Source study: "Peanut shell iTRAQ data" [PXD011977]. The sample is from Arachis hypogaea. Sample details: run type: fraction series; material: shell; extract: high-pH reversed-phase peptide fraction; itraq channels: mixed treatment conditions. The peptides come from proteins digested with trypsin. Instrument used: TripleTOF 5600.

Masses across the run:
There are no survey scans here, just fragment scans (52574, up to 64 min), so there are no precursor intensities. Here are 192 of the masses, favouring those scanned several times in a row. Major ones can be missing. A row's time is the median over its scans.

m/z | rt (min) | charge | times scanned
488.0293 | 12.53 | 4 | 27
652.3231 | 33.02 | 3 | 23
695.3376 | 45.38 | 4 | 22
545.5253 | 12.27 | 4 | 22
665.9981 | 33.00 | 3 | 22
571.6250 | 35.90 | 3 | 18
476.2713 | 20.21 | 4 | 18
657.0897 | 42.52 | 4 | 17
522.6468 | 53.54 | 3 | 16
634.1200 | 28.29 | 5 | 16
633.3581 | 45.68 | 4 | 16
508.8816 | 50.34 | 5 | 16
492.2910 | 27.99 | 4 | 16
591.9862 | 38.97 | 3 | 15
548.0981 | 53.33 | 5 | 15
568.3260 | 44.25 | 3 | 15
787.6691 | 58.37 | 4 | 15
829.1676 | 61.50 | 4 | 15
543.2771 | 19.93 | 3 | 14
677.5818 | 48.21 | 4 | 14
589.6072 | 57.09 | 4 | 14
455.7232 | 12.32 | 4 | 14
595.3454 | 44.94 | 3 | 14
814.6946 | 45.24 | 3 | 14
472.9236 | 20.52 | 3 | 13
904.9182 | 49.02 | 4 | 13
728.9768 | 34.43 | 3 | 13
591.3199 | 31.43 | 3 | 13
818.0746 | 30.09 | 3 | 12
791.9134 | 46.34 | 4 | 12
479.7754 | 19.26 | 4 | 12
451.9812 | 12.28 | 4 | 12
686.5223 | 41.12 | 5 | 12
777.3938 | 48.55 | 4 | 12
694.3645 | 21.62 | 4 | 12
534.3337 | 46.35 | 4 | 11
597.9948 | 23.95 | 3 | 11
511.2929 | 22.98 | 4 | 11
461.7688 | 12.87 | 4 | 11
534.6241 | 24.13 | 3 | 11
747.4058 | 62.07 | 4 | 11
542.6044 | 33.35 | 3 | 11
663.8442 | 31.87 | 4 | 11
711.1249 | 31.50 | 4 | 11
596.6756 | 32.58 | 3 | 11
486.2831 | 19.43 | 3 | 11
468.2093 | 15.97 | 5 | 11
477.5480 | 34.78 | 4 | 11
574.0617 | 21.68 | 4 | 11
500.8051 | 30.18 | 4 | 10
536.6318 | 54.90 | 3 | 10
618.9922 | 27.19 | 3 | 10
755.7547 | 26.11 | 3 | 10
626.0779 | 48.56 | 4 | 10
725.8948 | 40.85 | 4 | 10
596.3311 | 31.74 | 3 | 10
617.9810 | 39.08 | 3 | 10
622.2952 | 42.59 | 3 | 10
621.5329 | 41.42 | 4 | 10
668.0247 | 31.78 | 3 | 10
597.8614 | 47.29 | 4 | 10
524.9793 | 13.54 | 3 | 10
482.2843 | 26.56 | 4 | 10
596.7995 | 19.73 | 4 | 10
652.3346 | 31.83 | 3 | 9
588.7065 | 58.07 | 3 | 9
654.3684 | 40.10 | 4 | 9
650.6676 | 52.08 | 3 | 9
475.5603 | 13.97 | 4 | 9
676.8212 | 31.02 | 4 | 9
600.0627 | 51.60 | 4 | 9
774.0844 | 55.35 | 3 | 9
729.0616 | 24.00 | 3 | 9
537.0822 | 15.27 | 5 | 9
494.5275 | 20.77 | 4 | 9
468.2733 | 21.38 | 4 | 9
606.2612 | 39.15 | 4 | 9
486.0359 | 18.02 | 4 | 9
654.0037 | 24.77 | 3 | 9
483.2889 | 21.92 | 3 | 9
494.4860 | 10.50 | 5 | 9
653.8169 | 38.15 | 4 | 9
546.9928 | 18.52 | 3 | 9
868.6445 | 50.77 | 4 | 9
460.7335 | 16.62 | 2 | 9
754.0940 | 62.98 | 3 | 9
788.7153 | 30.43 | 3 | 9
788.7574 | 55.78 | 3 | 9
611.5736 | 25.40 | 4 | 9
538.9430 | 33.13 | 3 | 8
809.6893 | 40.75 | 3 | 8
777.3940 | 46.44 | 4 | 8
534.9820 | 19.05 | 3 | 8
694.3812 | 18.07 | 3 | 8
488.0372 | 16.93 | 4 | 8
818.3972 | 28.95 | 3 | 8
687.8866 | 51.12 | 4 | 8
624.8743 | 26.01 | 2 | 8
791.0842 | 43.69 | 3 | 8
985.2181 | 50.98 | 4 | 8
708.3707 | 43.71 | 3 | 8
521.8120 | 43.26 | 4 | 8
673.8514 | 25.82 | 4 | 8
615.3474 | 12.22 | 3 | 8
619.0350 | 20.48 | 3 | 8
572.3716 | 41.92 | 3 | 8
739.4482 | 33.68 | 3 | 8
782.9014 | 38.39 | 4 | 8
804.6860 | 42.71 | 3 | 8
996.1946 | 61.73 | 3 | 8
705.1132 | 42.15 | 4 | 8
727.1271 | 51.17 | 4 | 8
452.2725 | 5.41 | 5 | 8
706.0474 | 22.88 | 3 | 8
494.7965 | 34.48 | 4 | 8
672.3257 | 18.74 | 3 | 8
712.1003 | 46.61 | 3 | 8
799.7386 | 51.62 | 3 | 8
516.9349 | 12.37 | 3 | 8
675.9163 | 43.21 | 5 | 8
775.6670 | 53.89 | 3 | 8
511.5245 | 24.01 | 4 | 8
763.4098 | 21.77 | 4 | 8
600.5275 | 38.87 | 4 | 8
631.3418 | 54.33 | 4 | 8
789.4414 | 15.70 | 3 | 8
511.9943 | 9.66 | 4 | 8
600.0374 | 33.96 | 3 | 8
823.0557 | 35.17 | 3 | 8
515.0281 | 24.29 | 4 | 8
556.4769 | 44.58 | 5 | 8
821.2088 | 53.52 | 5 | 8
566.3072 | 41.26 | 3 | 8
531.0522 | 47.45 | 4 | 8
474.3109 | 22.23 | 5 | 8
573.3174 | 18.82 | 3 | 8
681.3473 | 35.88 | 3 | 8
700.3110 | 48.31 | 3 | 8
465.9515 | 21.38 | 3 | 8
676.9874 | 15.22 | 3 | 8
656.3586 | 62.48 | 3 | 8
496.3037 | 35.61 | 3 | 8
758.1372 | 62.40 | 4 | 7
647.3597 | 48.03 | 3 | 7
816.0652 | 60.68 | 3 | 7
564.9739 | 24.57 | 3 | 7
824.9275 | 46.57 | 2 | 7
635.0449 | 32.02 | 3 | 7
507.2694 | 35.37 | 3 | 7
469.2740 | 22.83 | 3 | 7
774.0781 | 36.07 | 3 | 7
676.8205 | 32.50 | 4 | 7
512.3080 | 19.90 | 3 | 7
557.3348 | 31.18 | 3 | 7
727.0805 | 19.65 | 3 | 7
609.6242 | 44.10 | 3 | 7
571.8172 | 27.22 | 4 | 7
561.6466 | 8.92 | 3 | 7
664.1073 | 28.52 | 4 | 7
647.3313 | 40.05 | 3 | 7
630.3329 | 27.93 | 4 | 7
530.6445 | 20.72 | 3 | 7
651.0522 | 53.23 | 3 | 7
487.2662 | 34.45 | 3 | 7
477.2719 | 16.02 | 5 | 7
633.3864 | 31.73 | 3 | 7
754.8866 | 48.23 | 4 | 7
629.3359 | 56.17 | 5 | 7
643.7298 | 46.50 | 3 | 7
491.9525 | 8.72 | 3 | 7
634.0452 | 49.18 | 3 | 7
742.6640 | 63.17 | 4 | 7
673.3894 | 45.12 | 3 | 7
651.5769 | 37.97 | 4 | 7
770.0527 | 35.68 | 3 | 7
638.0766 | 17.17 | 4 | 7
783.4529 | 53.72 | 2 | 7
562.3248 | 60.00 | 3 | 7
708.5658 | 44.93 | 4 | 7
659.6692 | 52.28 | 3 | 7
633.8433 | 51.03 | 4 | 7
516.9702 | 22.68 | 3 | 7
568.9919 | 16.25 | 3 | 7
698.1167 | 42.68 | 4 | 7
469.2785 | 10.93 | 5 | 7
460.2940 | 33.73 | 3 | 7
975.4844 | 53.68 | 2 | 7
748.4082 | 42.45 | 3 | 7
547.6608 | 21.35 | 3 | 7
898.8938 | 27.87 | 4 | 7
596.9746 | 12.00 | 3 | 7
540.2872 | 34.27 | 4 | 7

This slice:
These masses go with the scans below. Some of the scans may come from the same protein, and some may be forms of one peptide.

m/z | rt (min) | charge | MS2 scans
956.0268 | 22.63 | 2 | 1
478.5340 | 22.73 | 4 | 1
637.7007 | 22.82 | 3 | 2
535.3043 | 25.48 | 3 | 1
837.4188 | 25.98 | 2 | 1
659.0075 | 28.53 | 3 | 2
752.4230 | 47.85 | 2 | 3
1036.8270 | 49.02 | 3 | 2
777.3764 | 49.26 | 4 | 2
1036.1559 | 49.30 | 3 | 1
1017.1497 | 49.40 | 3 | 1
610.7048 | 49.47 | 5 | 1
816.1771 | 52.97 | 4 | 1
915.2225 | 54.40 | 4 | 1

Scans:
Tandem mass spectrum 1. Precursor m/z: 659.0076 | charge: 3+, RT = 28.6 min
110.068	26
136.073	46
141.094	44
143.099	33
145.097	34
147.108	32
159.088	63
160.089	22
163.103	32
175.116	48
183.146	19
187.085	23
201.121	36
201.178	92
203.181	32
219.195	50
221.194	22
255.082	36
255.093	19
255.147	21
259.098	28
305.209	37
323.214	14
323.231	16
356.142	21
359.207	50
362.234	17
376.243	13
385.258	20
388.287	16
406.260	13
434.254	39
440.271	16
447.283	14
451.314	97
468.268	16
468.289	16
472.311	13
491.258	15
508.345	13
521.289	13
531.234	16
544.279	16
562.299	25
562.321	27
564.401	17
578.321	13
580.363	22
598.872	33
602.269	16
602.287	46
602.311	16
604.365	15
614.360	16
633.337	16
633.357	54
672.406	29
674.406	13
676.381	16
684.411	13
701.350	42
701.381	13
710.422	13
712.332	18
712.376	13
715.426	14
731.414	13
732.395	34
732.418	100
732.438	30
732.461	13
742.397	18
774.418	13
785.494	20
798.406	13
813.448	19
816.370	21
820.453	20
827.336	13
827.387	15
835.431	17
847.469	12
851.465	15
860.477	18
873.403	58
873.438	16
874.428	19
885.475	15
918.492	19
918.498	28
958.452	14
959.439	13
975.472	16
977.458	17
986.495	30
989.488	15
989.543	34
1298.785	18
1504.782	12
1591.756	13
Best match: (itraq8)-EQAVWALGN(deam)VAGDSPR
How sure: almost certain
Lower-ranked matches: none in contention
Protein: IBB domain-containing protein (Ahy_A09g044801, A0A445BKU3)
Fragment assignments:
ion	m/z
b4	732.418
y9	873.403
b3	633.357
y3	359.207
y1	175.116
y6	602.287
y7	701.350
b1	434.254
intact tag	305.209
b6	989.543
y10	986.495
b5	918.498
b2	562.321
y2-NH3	255.147
y8	816.370
a1	406.260

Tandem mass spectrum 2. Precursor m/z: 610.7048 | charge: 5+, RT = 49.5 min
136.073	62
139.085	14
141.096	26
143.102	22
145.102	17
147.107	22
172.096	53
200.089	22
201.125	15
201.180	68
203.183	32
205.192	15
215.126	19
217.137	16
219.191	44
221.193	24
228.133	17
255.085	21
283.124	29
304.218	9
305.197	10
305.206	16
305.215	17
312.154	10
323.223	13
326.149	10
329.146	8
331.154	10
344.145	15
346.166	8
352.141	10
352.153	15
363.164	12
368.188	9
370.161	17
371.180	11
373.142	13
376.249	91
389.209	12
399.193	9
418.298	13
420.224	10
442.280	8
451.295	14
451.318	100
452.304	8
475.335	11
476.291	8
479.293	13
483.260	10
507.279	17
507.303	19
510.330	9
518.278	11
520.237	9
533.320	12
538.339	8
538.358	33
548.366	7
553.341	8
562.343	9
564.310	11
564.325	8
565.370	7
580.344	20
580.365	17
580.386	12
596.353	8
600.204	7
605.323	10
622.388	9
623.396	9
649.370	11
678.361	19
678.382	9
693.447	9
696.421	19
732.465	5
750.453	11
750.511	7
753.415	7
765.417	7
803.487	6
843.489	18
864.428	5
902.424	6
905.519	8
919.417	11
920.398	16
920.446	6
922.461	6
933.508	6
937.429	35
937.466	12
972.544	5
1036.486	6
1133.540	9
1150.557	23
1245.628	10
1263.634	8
Best match: (itraq8)-AMGNSGDVNLYAQMIDDAEGLEK(itraq8)
How sure: almost certain
Lower-ranked matches: none in contention
Protein: a variant or close relative of IBB domain-containing protein (Ahy_A09g044801, A0A445BKU3)
Fragment assignments:
ion	m/z
y1	451.318
b1	376.249
Y immonium	136.073
b7	937.429
b9	1150.557
b4	678.361
intact tag	305.215
y2	580.365
b7-NH3	920.398
int IDD	344.145
a2	479.293
int YAQ	363.164
b3	564.310
b7-H2O	919.417
y4	750.453
b10-H2O	1245.628
y3	693.447
y2-H2O	562.343
b9-NH3	1133.540
int DVN	329.146
b10	1263.634
b8	1036.486
y6-NH3	933.508
y4-H2O	732.465

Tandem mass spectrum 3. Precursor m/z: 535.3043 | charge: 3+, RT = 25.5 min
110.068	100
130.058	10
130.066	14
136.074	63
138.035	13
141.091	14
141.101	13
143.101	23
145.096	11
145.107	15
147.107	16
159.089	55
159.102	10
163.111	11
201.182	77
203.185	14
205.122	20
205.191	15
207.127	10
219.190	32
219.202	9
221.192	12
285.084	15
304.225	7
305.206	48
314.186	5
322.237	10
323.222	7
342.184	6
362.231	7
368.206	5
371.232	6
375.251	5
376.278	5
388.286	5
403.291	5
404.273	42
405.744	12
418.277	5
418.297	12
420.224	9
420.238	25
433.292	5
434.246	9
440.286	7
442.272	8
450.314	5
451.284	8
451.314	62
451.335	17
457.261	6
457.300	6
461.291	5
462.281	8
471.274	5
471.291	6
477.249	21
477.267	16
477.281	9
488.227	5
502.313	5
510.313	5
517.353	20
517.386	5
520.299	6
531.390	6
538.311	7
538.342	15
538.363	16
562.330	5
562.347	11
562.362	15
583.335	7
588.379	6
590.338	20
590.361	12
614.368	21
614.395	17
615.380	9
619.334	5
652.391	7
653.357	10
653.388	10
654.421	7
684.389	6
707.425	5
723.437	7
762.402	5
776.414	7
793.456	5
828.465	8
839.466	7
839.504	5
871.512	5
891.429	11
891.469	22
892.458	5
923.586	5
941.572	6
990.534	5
Best match: (itraq8)-DGLWDVYK(itraq8)
How sure: almost certain
Lower-ranked matches: none in contention
Protein: Acetoacetyl-coenzyme A thiolase (ACAT, A0A0R4UZT6)
Fragment assignments:
ion	m/z
Y immonium	136.074
y1	451.314
W immonium	159.089
b1	420.238
b5	891.469
y2	614.368
b3	590.338
b2	477.267
y4-H2O^2	405.744
a3	562.347
y4	828.465
b4	776.414
b6	990.534

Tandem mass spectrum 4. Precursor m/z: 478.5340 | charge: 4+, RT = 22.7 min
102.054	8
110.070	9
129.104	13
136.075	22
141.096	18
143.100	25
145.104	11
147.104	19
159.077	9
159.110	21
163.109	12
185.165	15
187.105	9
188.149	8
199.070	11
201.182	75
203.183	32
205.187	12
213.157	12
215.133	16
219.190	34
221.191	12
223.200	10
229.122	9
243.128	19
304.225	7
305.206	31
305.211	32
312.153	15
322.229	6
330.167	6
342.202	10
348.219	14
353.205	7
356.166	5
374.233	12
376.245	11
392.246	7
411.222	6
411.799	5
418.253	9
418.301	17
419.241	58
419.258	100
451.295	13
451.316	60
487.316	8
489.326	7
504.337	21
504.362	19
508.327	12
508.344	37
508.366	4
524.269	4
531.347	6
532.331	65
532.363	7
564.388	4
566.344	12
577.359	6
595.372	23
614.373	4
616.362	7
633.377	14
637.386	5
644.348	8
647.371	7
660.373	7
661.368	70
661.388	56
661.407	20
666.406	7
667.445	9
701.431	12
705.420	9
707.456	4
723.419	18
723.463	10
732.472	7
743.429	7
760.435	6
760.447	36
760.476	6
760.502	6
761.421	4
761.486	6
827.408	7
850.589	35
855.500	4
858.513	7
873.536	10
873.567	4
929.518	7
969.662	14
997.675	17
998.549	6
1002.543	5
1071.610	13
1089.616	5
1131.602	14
Best match: (itraq8)-NLEVIESVGASGK(itraq8)
How sure: almost certain
Lower-ranked matches: none in contention
Protein: Survival protein SurE-like phosphatase/nucleotidase domain-containing protein (Ahy_B08g094366, A0A444Y8Y9)
Fragment assignments:
ion	m/z
b1	419.258
b2	532.331
y1	451.316
b3	661.388
y2	508.344
b4	760.447
intact tag	305.211
y3	595.372
a2	504.337
y5	723.419
a3	633.377
b7-H2O	1071.610
int LEV	342.202
b5	873.536
y5-H2O	705.420
E immonium	102.054
b3-NH3	644.348
y4	666.406
b4-NH3	743.429
y3-H2O	577.359
int IES	330.167
b7	1089.616

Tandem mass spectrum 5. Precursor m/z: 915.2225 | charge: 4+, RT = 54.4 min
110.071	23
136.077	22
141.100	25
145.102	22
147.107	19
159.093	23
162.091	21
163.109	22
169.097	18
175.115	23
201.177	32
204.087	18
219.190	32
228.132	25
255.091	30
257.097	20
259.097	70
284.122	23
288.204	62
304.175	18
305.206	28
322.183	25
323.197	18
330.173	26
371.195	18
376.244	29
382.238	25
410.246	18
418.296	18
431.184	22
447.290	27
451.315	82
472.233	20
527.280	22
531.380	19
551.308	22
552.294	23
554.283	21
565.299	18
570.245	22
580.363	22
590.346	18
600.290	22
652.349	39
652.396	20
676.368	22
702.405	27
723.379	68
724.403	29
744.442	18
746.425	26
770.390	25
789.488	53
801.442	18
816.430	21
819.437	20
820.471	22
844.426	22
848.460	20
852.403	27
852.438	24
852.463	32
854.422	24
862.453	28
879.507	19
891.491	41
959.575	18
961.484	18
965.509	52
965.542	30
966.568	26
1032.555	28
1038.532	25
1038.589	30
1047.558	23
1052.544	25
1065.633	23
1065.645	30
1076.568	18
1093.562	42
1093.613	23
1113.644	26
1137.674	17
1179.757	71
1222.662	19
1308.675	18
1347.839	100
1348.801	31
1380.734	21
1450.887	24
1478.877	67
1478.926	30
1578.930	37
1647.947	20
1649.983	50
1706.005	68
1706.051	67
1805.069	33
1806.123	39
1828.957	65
Best match: (itraq8)-K(itraq8)LESLPAMVAGVLSN(deam)DNSQQLEATTQFR as its M+1 isotope
How sure: less likely
Lower-ranked matches: (itraq8)-K(itraq8)LESLPAMVAGVLSNDN(deam)SQQLEATTQFR as its M+1 isotope [less likely]; (itraq8)-K(itraq8)LESLPAMVAGVLSN(deam)DN(deam)SQQLEATTQFR [less likely]; (itraq8)-K(itraq8)LESLPAMVAGVLSN(deam)DNSQ(deam)QLEATTQFR [less likely]
Protein: a variant or close relative of IBB domain-containing protein (Ahy_A09g044801, A0A445BKU3), if the peptide is right
Fragment assignments (top candidate):
ion	m/z
b7	1347.839
b5	1179.757
b11	1706.005
y6	723.379
b8	1478.877
b9^2	789.488
y8	965.509
y9	1093.562
y5	652.349
b12	1805.069
int VAG	228.132
y2	322.183
a8	1450.887
int QLE	371.195
y11	1308.675
y2-H2O	304.175
b13^2	959.575

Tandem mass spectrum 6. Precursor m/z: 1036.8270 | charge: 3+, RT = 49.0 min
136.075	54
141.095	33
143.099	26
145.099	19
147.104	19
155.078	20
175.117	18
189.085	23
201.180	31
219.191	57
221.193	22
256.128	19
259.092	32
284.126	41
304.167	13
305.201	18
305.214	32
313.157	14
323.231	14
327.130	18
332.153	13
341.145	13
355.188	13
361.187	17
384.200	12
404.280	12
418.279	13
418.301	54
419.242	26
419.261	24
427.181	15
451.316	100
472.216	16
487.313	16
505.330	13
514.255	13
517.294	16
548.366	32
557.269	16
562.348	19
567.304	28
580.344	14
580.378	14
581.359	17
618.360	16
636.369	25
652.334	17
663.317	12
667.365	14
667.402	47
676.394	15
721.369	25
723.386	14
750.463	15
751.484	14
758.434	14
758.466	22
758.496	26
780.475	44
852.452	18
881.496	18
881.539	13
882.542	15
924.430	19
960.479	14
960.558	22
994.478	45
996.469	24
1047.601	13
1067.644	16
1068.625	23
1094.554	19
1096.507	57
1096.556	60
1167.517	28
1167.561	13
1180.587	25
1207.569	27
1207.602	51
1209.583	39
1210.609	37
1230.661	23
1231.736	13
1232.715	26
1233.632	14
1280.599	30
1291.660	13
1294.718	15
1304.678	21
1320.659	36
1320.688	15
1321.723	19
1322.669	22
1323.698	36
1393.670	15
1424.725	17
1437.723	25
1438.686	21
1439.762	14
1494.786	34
Best match: unassigned

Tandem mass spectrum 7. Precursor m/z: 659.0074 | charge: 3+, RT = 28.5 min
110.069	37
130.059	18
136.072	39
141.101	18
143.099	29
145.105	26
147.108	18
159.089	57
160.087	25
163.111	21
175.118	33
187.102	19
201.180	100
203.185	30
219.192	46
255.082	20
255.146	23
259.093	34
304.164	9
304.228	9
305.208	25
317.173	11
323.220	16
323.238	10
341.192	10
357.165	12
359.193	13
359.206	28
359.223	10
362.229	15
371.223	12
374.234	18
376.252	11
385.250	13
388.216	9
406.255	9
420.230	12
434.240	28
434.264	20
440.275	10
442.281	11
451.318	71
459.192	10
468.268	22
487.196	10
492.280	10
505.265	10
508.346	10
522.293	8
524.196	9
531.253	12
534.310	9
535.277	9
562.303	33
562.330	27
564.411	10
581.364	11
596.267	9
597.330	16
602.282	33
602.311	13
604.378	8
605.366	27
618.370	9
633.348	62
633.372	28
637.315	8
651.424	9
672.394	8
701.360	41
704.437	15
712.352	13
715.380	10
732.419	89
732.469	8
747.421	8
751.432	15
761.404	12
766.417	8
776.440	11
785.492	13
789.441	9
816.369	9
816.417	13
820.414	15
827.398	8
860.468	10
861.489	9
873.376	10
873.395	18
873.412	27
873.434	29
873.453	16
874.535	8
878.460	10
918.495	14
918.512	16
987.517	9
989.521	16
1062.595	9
The same precursor as scan 1 and at about the same time. Shared peaks include scan 1's b5, b6, y1, y3, y6, y7, y8 and y9.
Best match: (itraq8)-EQAVWALGN(deam)VAGDSPR
How sure: almost certain
Lower-ranked matches: none in contention
Protein: IBB domain-containing protein (Ahy_A09g044801, A0A445BKU3)
Fragment assignments:
ion	m/z
b4	732.419
b3	633.348
W immonium	159.089
y7	701.360
b2	562.303
y6	602.282
y1	175.118
y3	359.206
a3	605.366
y9	873.412
y2-NH3	255.146
b6	989.521
b5	918.495
y5	531.253
b4-NH3	715.380
y3-H2O	341.192
a1	406.255
y8	816.369
a2	534.310

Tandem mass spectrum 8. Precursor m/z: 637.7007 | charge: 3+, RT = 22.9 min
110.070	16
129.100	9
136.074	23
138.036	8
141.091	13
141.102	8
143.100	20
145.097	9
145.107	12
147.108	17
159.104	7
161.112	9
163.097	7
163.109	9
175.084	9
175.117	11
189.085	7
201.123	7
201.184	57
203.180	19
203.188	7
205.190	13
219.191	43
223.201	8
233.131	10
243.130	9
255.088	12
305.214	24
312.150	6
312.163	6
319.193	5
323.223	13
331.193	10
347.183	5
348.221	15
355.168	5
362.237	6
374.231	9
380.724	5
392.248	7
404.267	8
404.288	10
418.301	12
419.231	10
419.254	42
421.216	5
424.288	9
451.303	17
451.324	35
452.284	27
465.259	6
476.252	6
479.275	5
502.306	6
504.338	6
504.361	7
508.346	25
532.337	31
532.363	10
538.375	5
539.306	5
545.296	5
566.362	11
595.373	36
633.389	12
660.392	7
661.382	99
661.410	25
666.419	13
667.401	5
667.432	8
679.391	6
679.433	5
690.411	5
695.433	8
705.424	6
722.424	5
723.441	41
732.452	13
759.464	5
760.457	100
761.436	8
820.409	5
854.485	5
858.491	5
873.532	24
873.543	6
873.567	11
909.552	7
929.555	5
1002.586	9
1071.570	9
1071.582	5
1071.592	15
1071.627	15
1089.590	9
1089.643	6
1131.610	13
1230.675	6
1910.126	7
The same neutral mass as scan 4, in a different charge state and at about the same time. Recurring here: that scan's b2, b3, b4, b5, y1, y2, y3 and y4.
Best match: (itraq8)-NLEVIESVGASGK(itraq8)
How sure: almost certain
Lower-ranked matches: none in contention
Protein: Survival protein SurE-like phosphatase/nucleotidase domain-containing protein (Ahy_B08g094366, A0A444Y8Y9)
Fragment assignments:
ion	m/z
b4	760.457
b3	661.382
b1	419.254
y5	723.441
y3	595.373
y1	451.324
b2	532.337
y2	508.346
intact tag	305.214
b5	873.532
b7-H2O	1071.592
y4	666.419
a3	633.389
b6	1002.586
b7	1089.590
y7	909.552
a2	504.338
y5-H2O	705.424

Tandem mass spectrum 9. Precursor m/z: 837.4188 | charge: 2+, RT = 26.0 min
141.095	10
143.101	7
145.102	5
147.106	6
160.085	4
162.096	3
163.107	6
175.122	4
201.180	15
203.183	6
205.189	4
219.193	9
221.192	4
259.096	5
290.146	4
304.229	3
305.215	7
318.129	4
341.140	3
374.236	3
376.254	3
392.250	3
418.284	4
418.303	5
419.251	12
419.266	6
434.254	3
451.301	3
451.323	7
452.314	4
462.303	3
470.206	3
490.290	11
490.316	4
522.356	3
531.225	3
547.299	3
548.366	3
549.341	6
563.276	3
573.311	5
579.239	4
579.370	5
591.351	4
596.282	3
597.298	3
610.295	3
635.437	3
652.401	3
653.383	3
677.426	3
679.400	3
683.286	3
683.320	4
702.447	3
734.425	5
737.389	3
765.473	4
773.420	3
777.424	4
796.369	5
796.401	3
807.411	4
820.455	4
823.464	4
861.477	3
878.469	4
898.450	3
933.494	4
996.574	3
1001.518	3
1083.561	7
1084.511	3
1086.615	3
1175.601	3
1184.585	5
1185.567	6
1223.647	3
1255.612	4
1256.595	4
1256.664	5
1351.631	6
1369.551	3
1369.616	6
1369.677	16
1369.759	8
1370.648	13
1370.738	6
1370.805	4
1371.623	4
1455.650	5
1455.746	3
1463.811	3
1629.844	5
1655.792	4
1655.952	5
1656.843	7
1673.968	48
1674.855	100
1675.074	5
Best match: (itraq8)-NATWTLSNFC(cam)R
How sure: more likely than not
Lower-ranked matches: none in contention
Protein: IBB domain-containing protein (Ahy_A09g044801, A0A445BKU3), if the peptide is right
Fragment assignments:
ion	m/z
b1	419.251
b2	490.290
intact tag	305.215
y6	796.369
y1	175.122
y2-NH3	318.129
b4	777.424
y10	1255.612
b3	591.351
b5	878.469
y4-NH3	579.239
a2	462.303
b8-NH3	1175.601
y5	683.286

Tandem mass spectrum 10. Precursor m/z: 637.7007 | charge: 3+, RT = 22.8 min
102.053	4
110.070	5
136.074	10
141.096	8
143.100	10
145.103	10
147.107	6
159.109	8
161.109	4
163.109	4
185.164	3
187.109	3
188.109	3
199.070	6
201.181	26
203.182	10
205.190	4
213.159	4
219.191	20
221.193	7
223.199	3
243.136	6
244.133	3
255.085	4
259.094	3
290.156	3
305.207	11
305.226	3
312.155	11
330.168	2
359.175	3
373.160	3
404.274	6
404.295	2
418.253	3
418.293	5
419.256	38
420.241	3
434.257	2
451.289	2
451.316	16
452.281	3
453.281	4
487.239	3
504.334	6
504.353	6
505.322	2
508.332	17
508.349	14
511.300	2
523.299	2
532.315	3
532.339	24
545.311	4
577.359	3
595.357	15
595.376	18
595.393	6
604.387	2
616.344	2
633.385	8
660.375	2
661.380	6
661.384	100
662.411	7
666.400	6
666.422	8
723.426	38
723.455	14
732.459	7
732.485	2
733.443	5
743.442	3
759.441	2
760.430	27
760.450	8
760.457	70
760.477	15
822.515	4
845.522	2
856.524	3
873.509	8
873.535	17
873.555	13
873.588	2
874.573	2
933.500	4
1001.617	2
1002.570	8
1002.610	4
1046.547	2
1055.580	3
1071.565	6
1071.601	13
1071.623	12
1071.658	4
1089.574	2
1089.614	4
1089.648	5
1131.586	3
Same precursor as scan 8 and at about the same time. Shared peaks include that scan's b3, b4, b5, b6, b7, y1, y3 and y5.
Best match: (itraq8)-NLEVIESVGASGK(itraq8)
How sure: almost certain
Lower-ranked matches: none in contention
Protein: Survival protein SurE-like phosphatase/nucleotidase domain-containing protein (Ahy_B08g094366, A0A444Y8Y9)
Fragment assignments:
ion	m/z
b3	661.384
b1	419.256
y5	723.426
b2	532.339
y3	595.376
b5	873.535
y2	508.332
y1	451.316
b7-H2O	1071.601
int IES-H2O	312.155
a3	633.385
b6	1002.570
b4	760.450
a4	732.459
y4	666.400
a2	504.353
b7	1089.614
y6	822.515
y3-H2O	577.359
b5-NH3	856.524
int IES	330.168

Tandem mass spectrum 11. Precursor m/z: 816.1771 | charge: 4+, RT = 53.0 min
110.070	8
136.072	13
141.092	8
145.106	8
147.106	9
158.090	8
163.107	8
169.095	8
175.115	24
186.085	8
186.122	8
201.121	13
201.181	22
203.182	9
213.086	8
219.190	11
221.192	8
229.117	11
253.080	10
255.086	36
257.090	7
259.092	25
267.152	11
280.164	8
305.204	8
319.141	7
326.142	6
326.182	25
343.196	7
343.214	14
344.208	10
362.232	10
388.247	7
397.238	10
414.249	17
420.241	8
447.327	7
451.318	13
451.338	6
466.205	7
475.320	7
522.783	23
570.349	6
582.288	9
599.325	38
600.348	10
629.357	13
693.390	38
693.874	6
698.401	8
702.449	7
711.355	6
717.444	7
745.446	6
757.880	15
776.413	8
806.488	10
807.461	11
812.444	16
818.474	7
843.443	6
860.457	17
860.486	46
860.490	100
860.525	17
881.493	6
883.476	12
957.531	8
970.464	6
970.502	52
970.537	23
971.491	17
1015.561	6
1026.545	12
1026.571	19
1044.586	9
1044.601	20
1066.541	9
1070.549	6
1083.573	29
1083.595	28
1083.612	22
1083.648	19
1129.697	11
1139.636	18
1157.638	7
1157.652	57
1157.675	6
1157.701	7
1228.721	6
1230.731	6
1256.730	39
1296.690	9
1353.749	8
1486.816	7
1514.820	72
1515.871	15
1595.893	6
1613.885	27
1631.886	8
Best match: (itraq8)-RANVDPSLVEEVFFGNVISANVGQAPAR as its M+1 isotope
How sure: highly likely
Lower-ranked matches: (itraq8)-RANVDPSLVEEVFFGN(deam)VISANVGQAPAR [less likely]
Protein: Acetoacetyl-coenzyme A thiolase (ACAT, A0A0R4UZT6)
Fragment assignments (top candidate):
ion	m/z
b5	860.490
b11	1514.820
b8	1157.652
y10	970.502
b9	1256.730
b10^2	693.390
y6	599.325
y11	1083.595
b12	1613.885
int EE	259.092
y3-NH3	326.182
y1	175.115
b7^2	522.783
b7-H2O	1026.571
b8-H2O	1139.636
y4	414.249
y8	812.444
y3	343.214
b3-NH3	629.357
y9	883.476
int VE	229.117
y13	1296.690
y6-NH3	582.288
b7	1044.586
int DP	213.086
y14	1353.749
y7	698.401
b6	957.531
y1-NH3	158.090
int FGN	319.141
a11	1486.816
b12-H2O	1595.893

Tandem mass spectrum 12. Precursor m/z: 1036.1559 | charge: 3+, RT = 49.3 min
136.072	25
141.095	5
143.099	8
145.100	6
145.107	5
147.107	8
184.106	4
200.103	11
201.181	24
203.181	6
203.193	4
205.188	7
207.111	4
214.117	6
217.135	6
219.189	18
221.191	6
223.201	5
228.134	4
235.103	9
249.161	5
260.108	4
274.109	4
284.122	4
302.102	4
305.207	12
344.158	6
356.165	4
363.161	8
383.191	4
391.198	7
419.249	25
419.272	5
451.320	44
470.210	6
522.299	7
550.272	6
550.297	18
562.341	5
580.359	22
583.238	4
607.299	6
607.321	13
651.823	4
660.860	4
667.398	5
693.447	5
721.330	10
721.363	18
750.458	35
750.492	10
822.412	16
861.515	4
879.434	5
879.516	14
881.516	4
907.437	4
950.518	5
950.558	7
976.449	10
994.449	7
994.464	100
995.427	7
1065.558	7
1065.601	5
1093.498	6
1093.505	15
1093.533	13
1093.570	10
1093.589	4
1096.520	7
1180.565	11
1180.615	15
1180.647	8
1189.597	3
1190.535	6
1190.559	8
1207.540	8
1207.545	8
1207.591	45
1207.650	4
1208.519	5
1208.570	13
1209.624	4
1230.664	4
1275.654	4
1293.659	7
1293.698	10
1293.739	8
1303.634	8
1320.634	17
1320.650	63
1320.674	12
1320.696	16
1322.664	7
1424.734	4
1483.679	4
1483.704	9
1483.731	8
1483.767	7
Best match: (itraq8)-NMGNTGDVNLYAQMIDDAEGLEK(itraq8)
How sure: almost certain
Lower-ranked matches: none in contention
Protein: IBB domain-containing protein (Ahy_A09g044801, A0A445BKU3)
Fragment assignments:
ion	m/z
b7	994.464
b10	1320.650
b9	1207.591
y1	451.320
y4	750.458
b1	419.249
y2	580.359
b2	550.297
b4	721.363
b5	822.412
y8	1180.615
y5	879.516
b8	1093.533
b3	607.321
int AQ	200.103
b7-H2O	976.449
y9	1293.698
b11	1483.704
b10-NH3	1303.634
a2	522.299
int NLY	391.198
y7	1065.558
y6	950.558
b9-NH3	1190.535
y2-H2O	562.341
y3	693.447
b6	879.434
int NL	228.134
y5-H2O	861.515
int DDA	302.102
y9-H2O	1275.654
int QM	260.108
y10	1424.734

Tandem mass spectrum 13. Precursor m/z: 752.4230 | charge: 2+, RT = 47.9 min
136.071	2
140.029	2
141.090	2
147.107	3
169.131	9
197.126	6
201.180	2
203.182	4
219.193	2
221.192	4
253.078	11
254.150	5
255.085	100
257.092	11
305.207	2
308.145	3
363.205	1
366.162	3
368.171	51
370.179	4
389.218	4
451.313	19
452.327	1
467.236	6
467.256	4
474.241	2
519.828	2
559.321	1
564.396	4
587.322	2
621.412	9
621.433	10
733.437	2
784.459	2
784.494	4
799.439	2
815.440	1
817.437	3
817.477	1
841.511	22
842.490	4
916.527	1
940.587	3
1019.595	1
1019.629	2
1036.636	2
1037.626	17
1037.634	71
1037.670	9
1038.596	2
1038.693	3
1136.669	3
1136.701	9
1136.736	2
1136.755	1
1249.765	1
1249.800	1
Best match: not identified

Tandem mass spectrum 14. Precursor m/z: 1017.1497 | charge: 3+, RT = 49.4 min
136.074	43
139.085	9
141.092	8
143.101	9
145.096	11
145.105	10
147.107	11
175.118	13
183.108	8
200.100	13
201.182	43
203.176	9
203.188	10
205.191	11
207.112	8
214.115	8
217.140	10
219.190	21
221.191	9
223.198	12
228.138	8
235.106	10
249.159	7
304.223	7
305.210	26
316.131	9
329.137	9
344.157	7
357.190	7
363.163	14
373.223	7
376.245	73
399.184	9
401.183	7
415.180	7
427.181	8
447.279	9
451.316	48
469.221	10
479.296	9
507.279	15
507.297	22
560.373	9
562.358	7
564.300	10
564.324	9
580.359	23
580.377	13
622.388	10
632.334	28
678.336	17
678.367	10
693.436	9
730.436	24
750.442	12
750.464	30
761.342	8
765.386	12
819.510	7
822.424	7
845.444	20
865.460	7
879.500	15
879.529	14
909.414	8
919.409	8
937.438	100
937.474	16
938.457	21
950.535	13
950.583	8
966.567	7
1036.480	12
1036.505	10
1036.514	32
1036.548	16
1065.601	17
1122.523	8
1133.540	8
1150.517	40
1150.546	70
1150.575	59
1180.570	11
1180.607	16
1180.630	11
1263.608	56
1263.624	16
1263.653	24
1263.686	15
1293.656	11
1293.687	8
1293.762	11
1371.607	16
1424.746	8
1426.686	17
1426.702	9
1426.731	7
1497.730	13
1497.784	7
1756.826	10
The same neutral mass as scan 2, in a different charge state and at about the same time. Recurring here: that scan's b7, b8, b9, b10, y1, y2, y3 and y4.
Best match: (itraq8)-AMGNSGDVNLYAQMIDDAEGLEK(itraq8)
How sure: almost certain
Lower-ranked matches: none in contention
Protein: a variant or close relative of IBB domain-containing protein (Ahy_A09g044801, A0A445BKU3)
Fragment assignments:
ion	m/z
b7	937.438
b1	376.245
b9	1150.546
y21-NH3^2	1263.608
y1	451.316
Y immonium	136.074
y4	750.464
intact tag	305.210
y2	580.359
b2	507.297
b11	1426.686
b10	1263.624
y8	1180.607
y5	879.500
b12	1497.730
y6	950.535
b5	765.386
b8	1036.505
b4	678.367
b14	1756.826
int YA	235.106
a2	479.296
y3	693.436
int YA-CO	207.112
b9-NH3	1133.540
b7-H2O	919.409
y9	1293.687
y10	1424.746
b6	822.424
int IDDA	415.180
y2-H2O	562.358

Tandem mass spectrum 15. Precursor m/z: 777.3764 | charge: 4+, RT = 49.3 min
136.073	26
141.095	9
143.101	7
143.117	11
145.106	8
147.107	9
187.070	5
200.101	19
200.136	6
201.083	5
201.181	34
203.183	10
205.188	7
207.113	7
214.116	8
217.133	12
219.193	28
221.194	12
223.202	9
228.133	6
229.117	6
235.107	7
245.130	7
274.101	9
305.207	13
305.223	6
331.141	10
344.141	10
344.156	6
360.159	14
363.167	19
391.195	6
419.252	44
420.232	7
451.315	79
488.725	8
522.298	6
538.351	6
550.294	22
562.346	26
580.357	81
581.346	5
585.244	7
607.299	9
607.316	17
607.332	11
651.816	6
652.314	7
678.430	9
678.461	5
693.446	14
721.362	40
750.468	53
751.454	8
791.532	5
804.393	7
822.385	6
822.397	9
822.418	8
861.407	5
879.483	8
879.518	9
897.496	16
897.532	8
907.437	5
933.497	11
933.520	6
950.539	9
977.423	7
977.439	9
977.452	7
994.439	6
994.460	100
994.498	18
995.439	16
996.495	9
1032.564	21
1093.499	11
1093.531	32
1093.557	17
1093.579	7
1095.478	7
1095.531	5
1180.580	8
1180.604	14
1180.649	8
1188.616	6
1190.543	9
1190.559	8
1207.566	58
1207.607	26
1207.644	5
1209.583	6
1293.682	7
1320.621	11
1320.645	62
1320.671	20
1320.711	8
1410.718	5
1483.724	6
Same neutral mass as scan 12, in a different charge state and at about the same time. The peaks in common include that scan's y1, y2, y3, y4, y5, y6, y8 and y9.
Best match: (itraq8)-NMGNTGDVNLYAQMIDDAEGLEK(itraq8)
How sure: almost certain
Lower-ranked matches: none in contention
Protein: IBB domain-containing protein (Ahy_A09g044801, A0A445BKU3)
Fragment assignments:
ion	m/z
b7	994.460
y2	580.357
y1	451.315
b10	1320.645
b9	1207.566
y4	750.468
b1	419.252
b4	721.362
b8	1093.531
Y immonium	136.073
y2-H2O	562.346
b2	550.294
int AQ	200.101
int YAQ	363.167
b3	607.316
y3	693.446
y8	1180.604
int MID	360.159
int AQM	331.141
y5	879.518
int TGD	274.101
b9-NH3	1190.543
y6	950.539
b5	822.418
int MI	245.130
b5-H2O	804.393
y9	1293.682
b7-NH3	977.423
int YA	235.107
int YA-CO	207.113
a2	522.298
b11	1483.724
y6-NH3	933.520
int ID	229.117
int NLY	391.195
int NL	228.133
b6-H2O	861.407
int DA	187.070

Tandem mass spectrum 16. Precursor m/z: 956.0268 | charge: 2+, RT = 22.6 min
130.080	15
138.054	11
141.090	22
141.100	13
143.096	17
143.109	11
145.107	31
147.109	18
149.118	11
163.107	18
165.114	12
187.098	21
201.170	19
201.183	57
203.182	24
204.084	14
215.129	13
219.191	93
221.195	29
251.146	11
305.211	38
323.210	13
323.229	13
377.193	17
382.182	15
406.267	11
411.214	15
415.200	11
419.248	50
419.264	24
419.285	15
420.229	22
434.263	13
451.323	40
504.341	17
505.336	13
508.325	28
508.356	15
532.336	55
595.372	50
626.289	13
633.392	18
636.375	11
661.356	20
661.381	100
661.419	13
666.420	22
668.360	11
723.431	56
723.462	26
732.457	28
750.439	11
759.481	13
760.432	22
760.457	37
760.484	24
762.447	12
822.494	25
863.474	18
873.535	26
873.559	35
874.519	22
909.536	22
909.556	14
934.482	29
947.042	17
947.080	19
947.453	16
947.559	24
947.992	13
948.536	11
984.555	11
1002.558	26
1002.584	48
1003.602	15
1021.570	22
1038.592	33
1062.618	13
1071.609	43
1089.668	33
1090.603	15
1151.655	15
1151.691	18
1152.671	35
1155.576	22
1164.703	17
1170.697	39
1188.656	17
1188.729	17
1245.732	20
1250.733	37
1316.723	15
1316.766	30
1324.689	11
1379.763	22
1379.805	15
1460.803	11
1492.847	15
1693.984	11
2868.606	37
The same neutral mass as scan 8, in a different charge state and at about the same time. Recurring here: that scan's b4, b5, b6, y1, y3, y4, y5 and y7.
Best match: (itraq8)-NLEVIESVGASGK(itraq8)
How sure: almost certain
Lower-ranked matches: none in contention
Protein: Survival protein SurE-like phosphatase/nucleotidase domain-containing protein (Ahy_B08g094366, A0A444Y8Y9)
Fragment assignments:
ion	m/z
b3	661.381
y5	723.431
b2	532.336
b1	419.248
y3	595.372
b6	1002.584
b7-H2O	1071.609
y1	451.323
intact tag	305.211
b4	760.457
y10	1250.733
y8	1038.592
a4	732.457
b5	873.535
y6	822.494
parent-NH3^2	947.559
y7	909.536
y11	1379.763
y4	666.420
a3	633.392
a2	504.341
parent-H2O^2	947.042
b8	1188.656
y12	1492.847
y9	1151.655
b10	1316.723
b12	1460.803
b6-H2O	984.555

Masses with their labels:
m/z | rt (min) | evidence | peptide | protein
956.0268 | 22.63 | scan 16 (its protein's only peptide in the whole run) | (itraq8)-NLEVIESVGASGK(itraq8) | Survival protein SurE-like phosphatase/nucleotidase domain-containing protein (A0A444Y8Y9) (rests on one peptide)
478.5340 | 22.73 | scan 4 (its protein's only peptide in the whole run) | (itraq8)-NLEVIESVGASGK(itraq8) | Survival protein SurE-like phosphatase/nucleotidase domain-containing protein (A0A444Y8Y9) (rests on one peptide)
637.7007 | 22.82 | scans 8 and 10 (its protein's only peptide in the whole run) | (itraq8)-NLEVIESVGASGK(itraq8) | Survival protein SurE-like phosphatase/nucleotidase domain-containing protein (A0A444Y8Y9) (rests on one peptide)
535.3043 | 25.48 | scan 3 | (itraq8)-DGLWDVYK(itraq8) | ACAT
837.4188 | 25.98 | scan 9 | (itraq8)-NATWTLSNFC(cam)R (uncertain) | IBB domain-containing protein (A0A445BKU3), if the peptide is right
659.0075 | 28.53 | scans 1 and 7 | (itraq8)-EQAVWALGN(deam)VAGDSPR | IBB domain-containing protein (A0A445BKU3)
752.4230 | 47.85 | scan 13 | not assigned | -
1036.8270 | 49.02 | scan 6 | not assigned | -
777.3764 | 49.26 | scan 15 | (itraq8)-NMGNTGDVNLYAQMIDDAEGLEK(itraq8) | IBB domain-containing protein (A0A445BKU3)
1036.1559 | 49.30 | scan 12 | (itraq8)-NMGNTGDVNLYAQMIDDAEGLEK(itraq8) | IBB domain-containing protein (A0A445BKU3)
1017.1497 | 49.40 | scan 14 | (itraq8)-AMGNSGDVNLYAQMIDDAEGLEK(itraq8) | a variant or close relative of IBB domain-containing protein (A0A445BKU3)
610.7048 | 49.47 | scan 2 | (itraq8)-AMGNSGDVNLYAQMIDDAEGLEK(itraq8) | a variant or close relative of IBB domain-containing protein (A0A445BKU3)
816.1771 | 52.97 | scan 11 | (itraq8)-RANVDPSLVEEVFFGNVISANVGQAPAR as its M+1 isotope | ACAT
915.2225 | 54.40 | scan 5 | (itraq8)-K(itraq8)LESLPAMVAGVLSN(deam)DNSQQLEATTQFR as its M+1 isotope (only a guess) | a variant or close relative of IBB domain-containing protein (A0A445BKU3), if the peptide is right

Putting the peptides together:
- Scans 1, 2, 7, 12, 14 and 15: 3 peptides of IBB domain-containing protein (Ahy_A09g044801, A0A445BKU3) or of its close relatives. Scans 5 and 9 may belong here too.
- Scans 3 and 11: 2 peptides of Acetoacetyl-coenzyme A thiolase (ACAT, A0A0R4UZT6). These scans cover residues 50-77 and 156-163 of its 404 residues.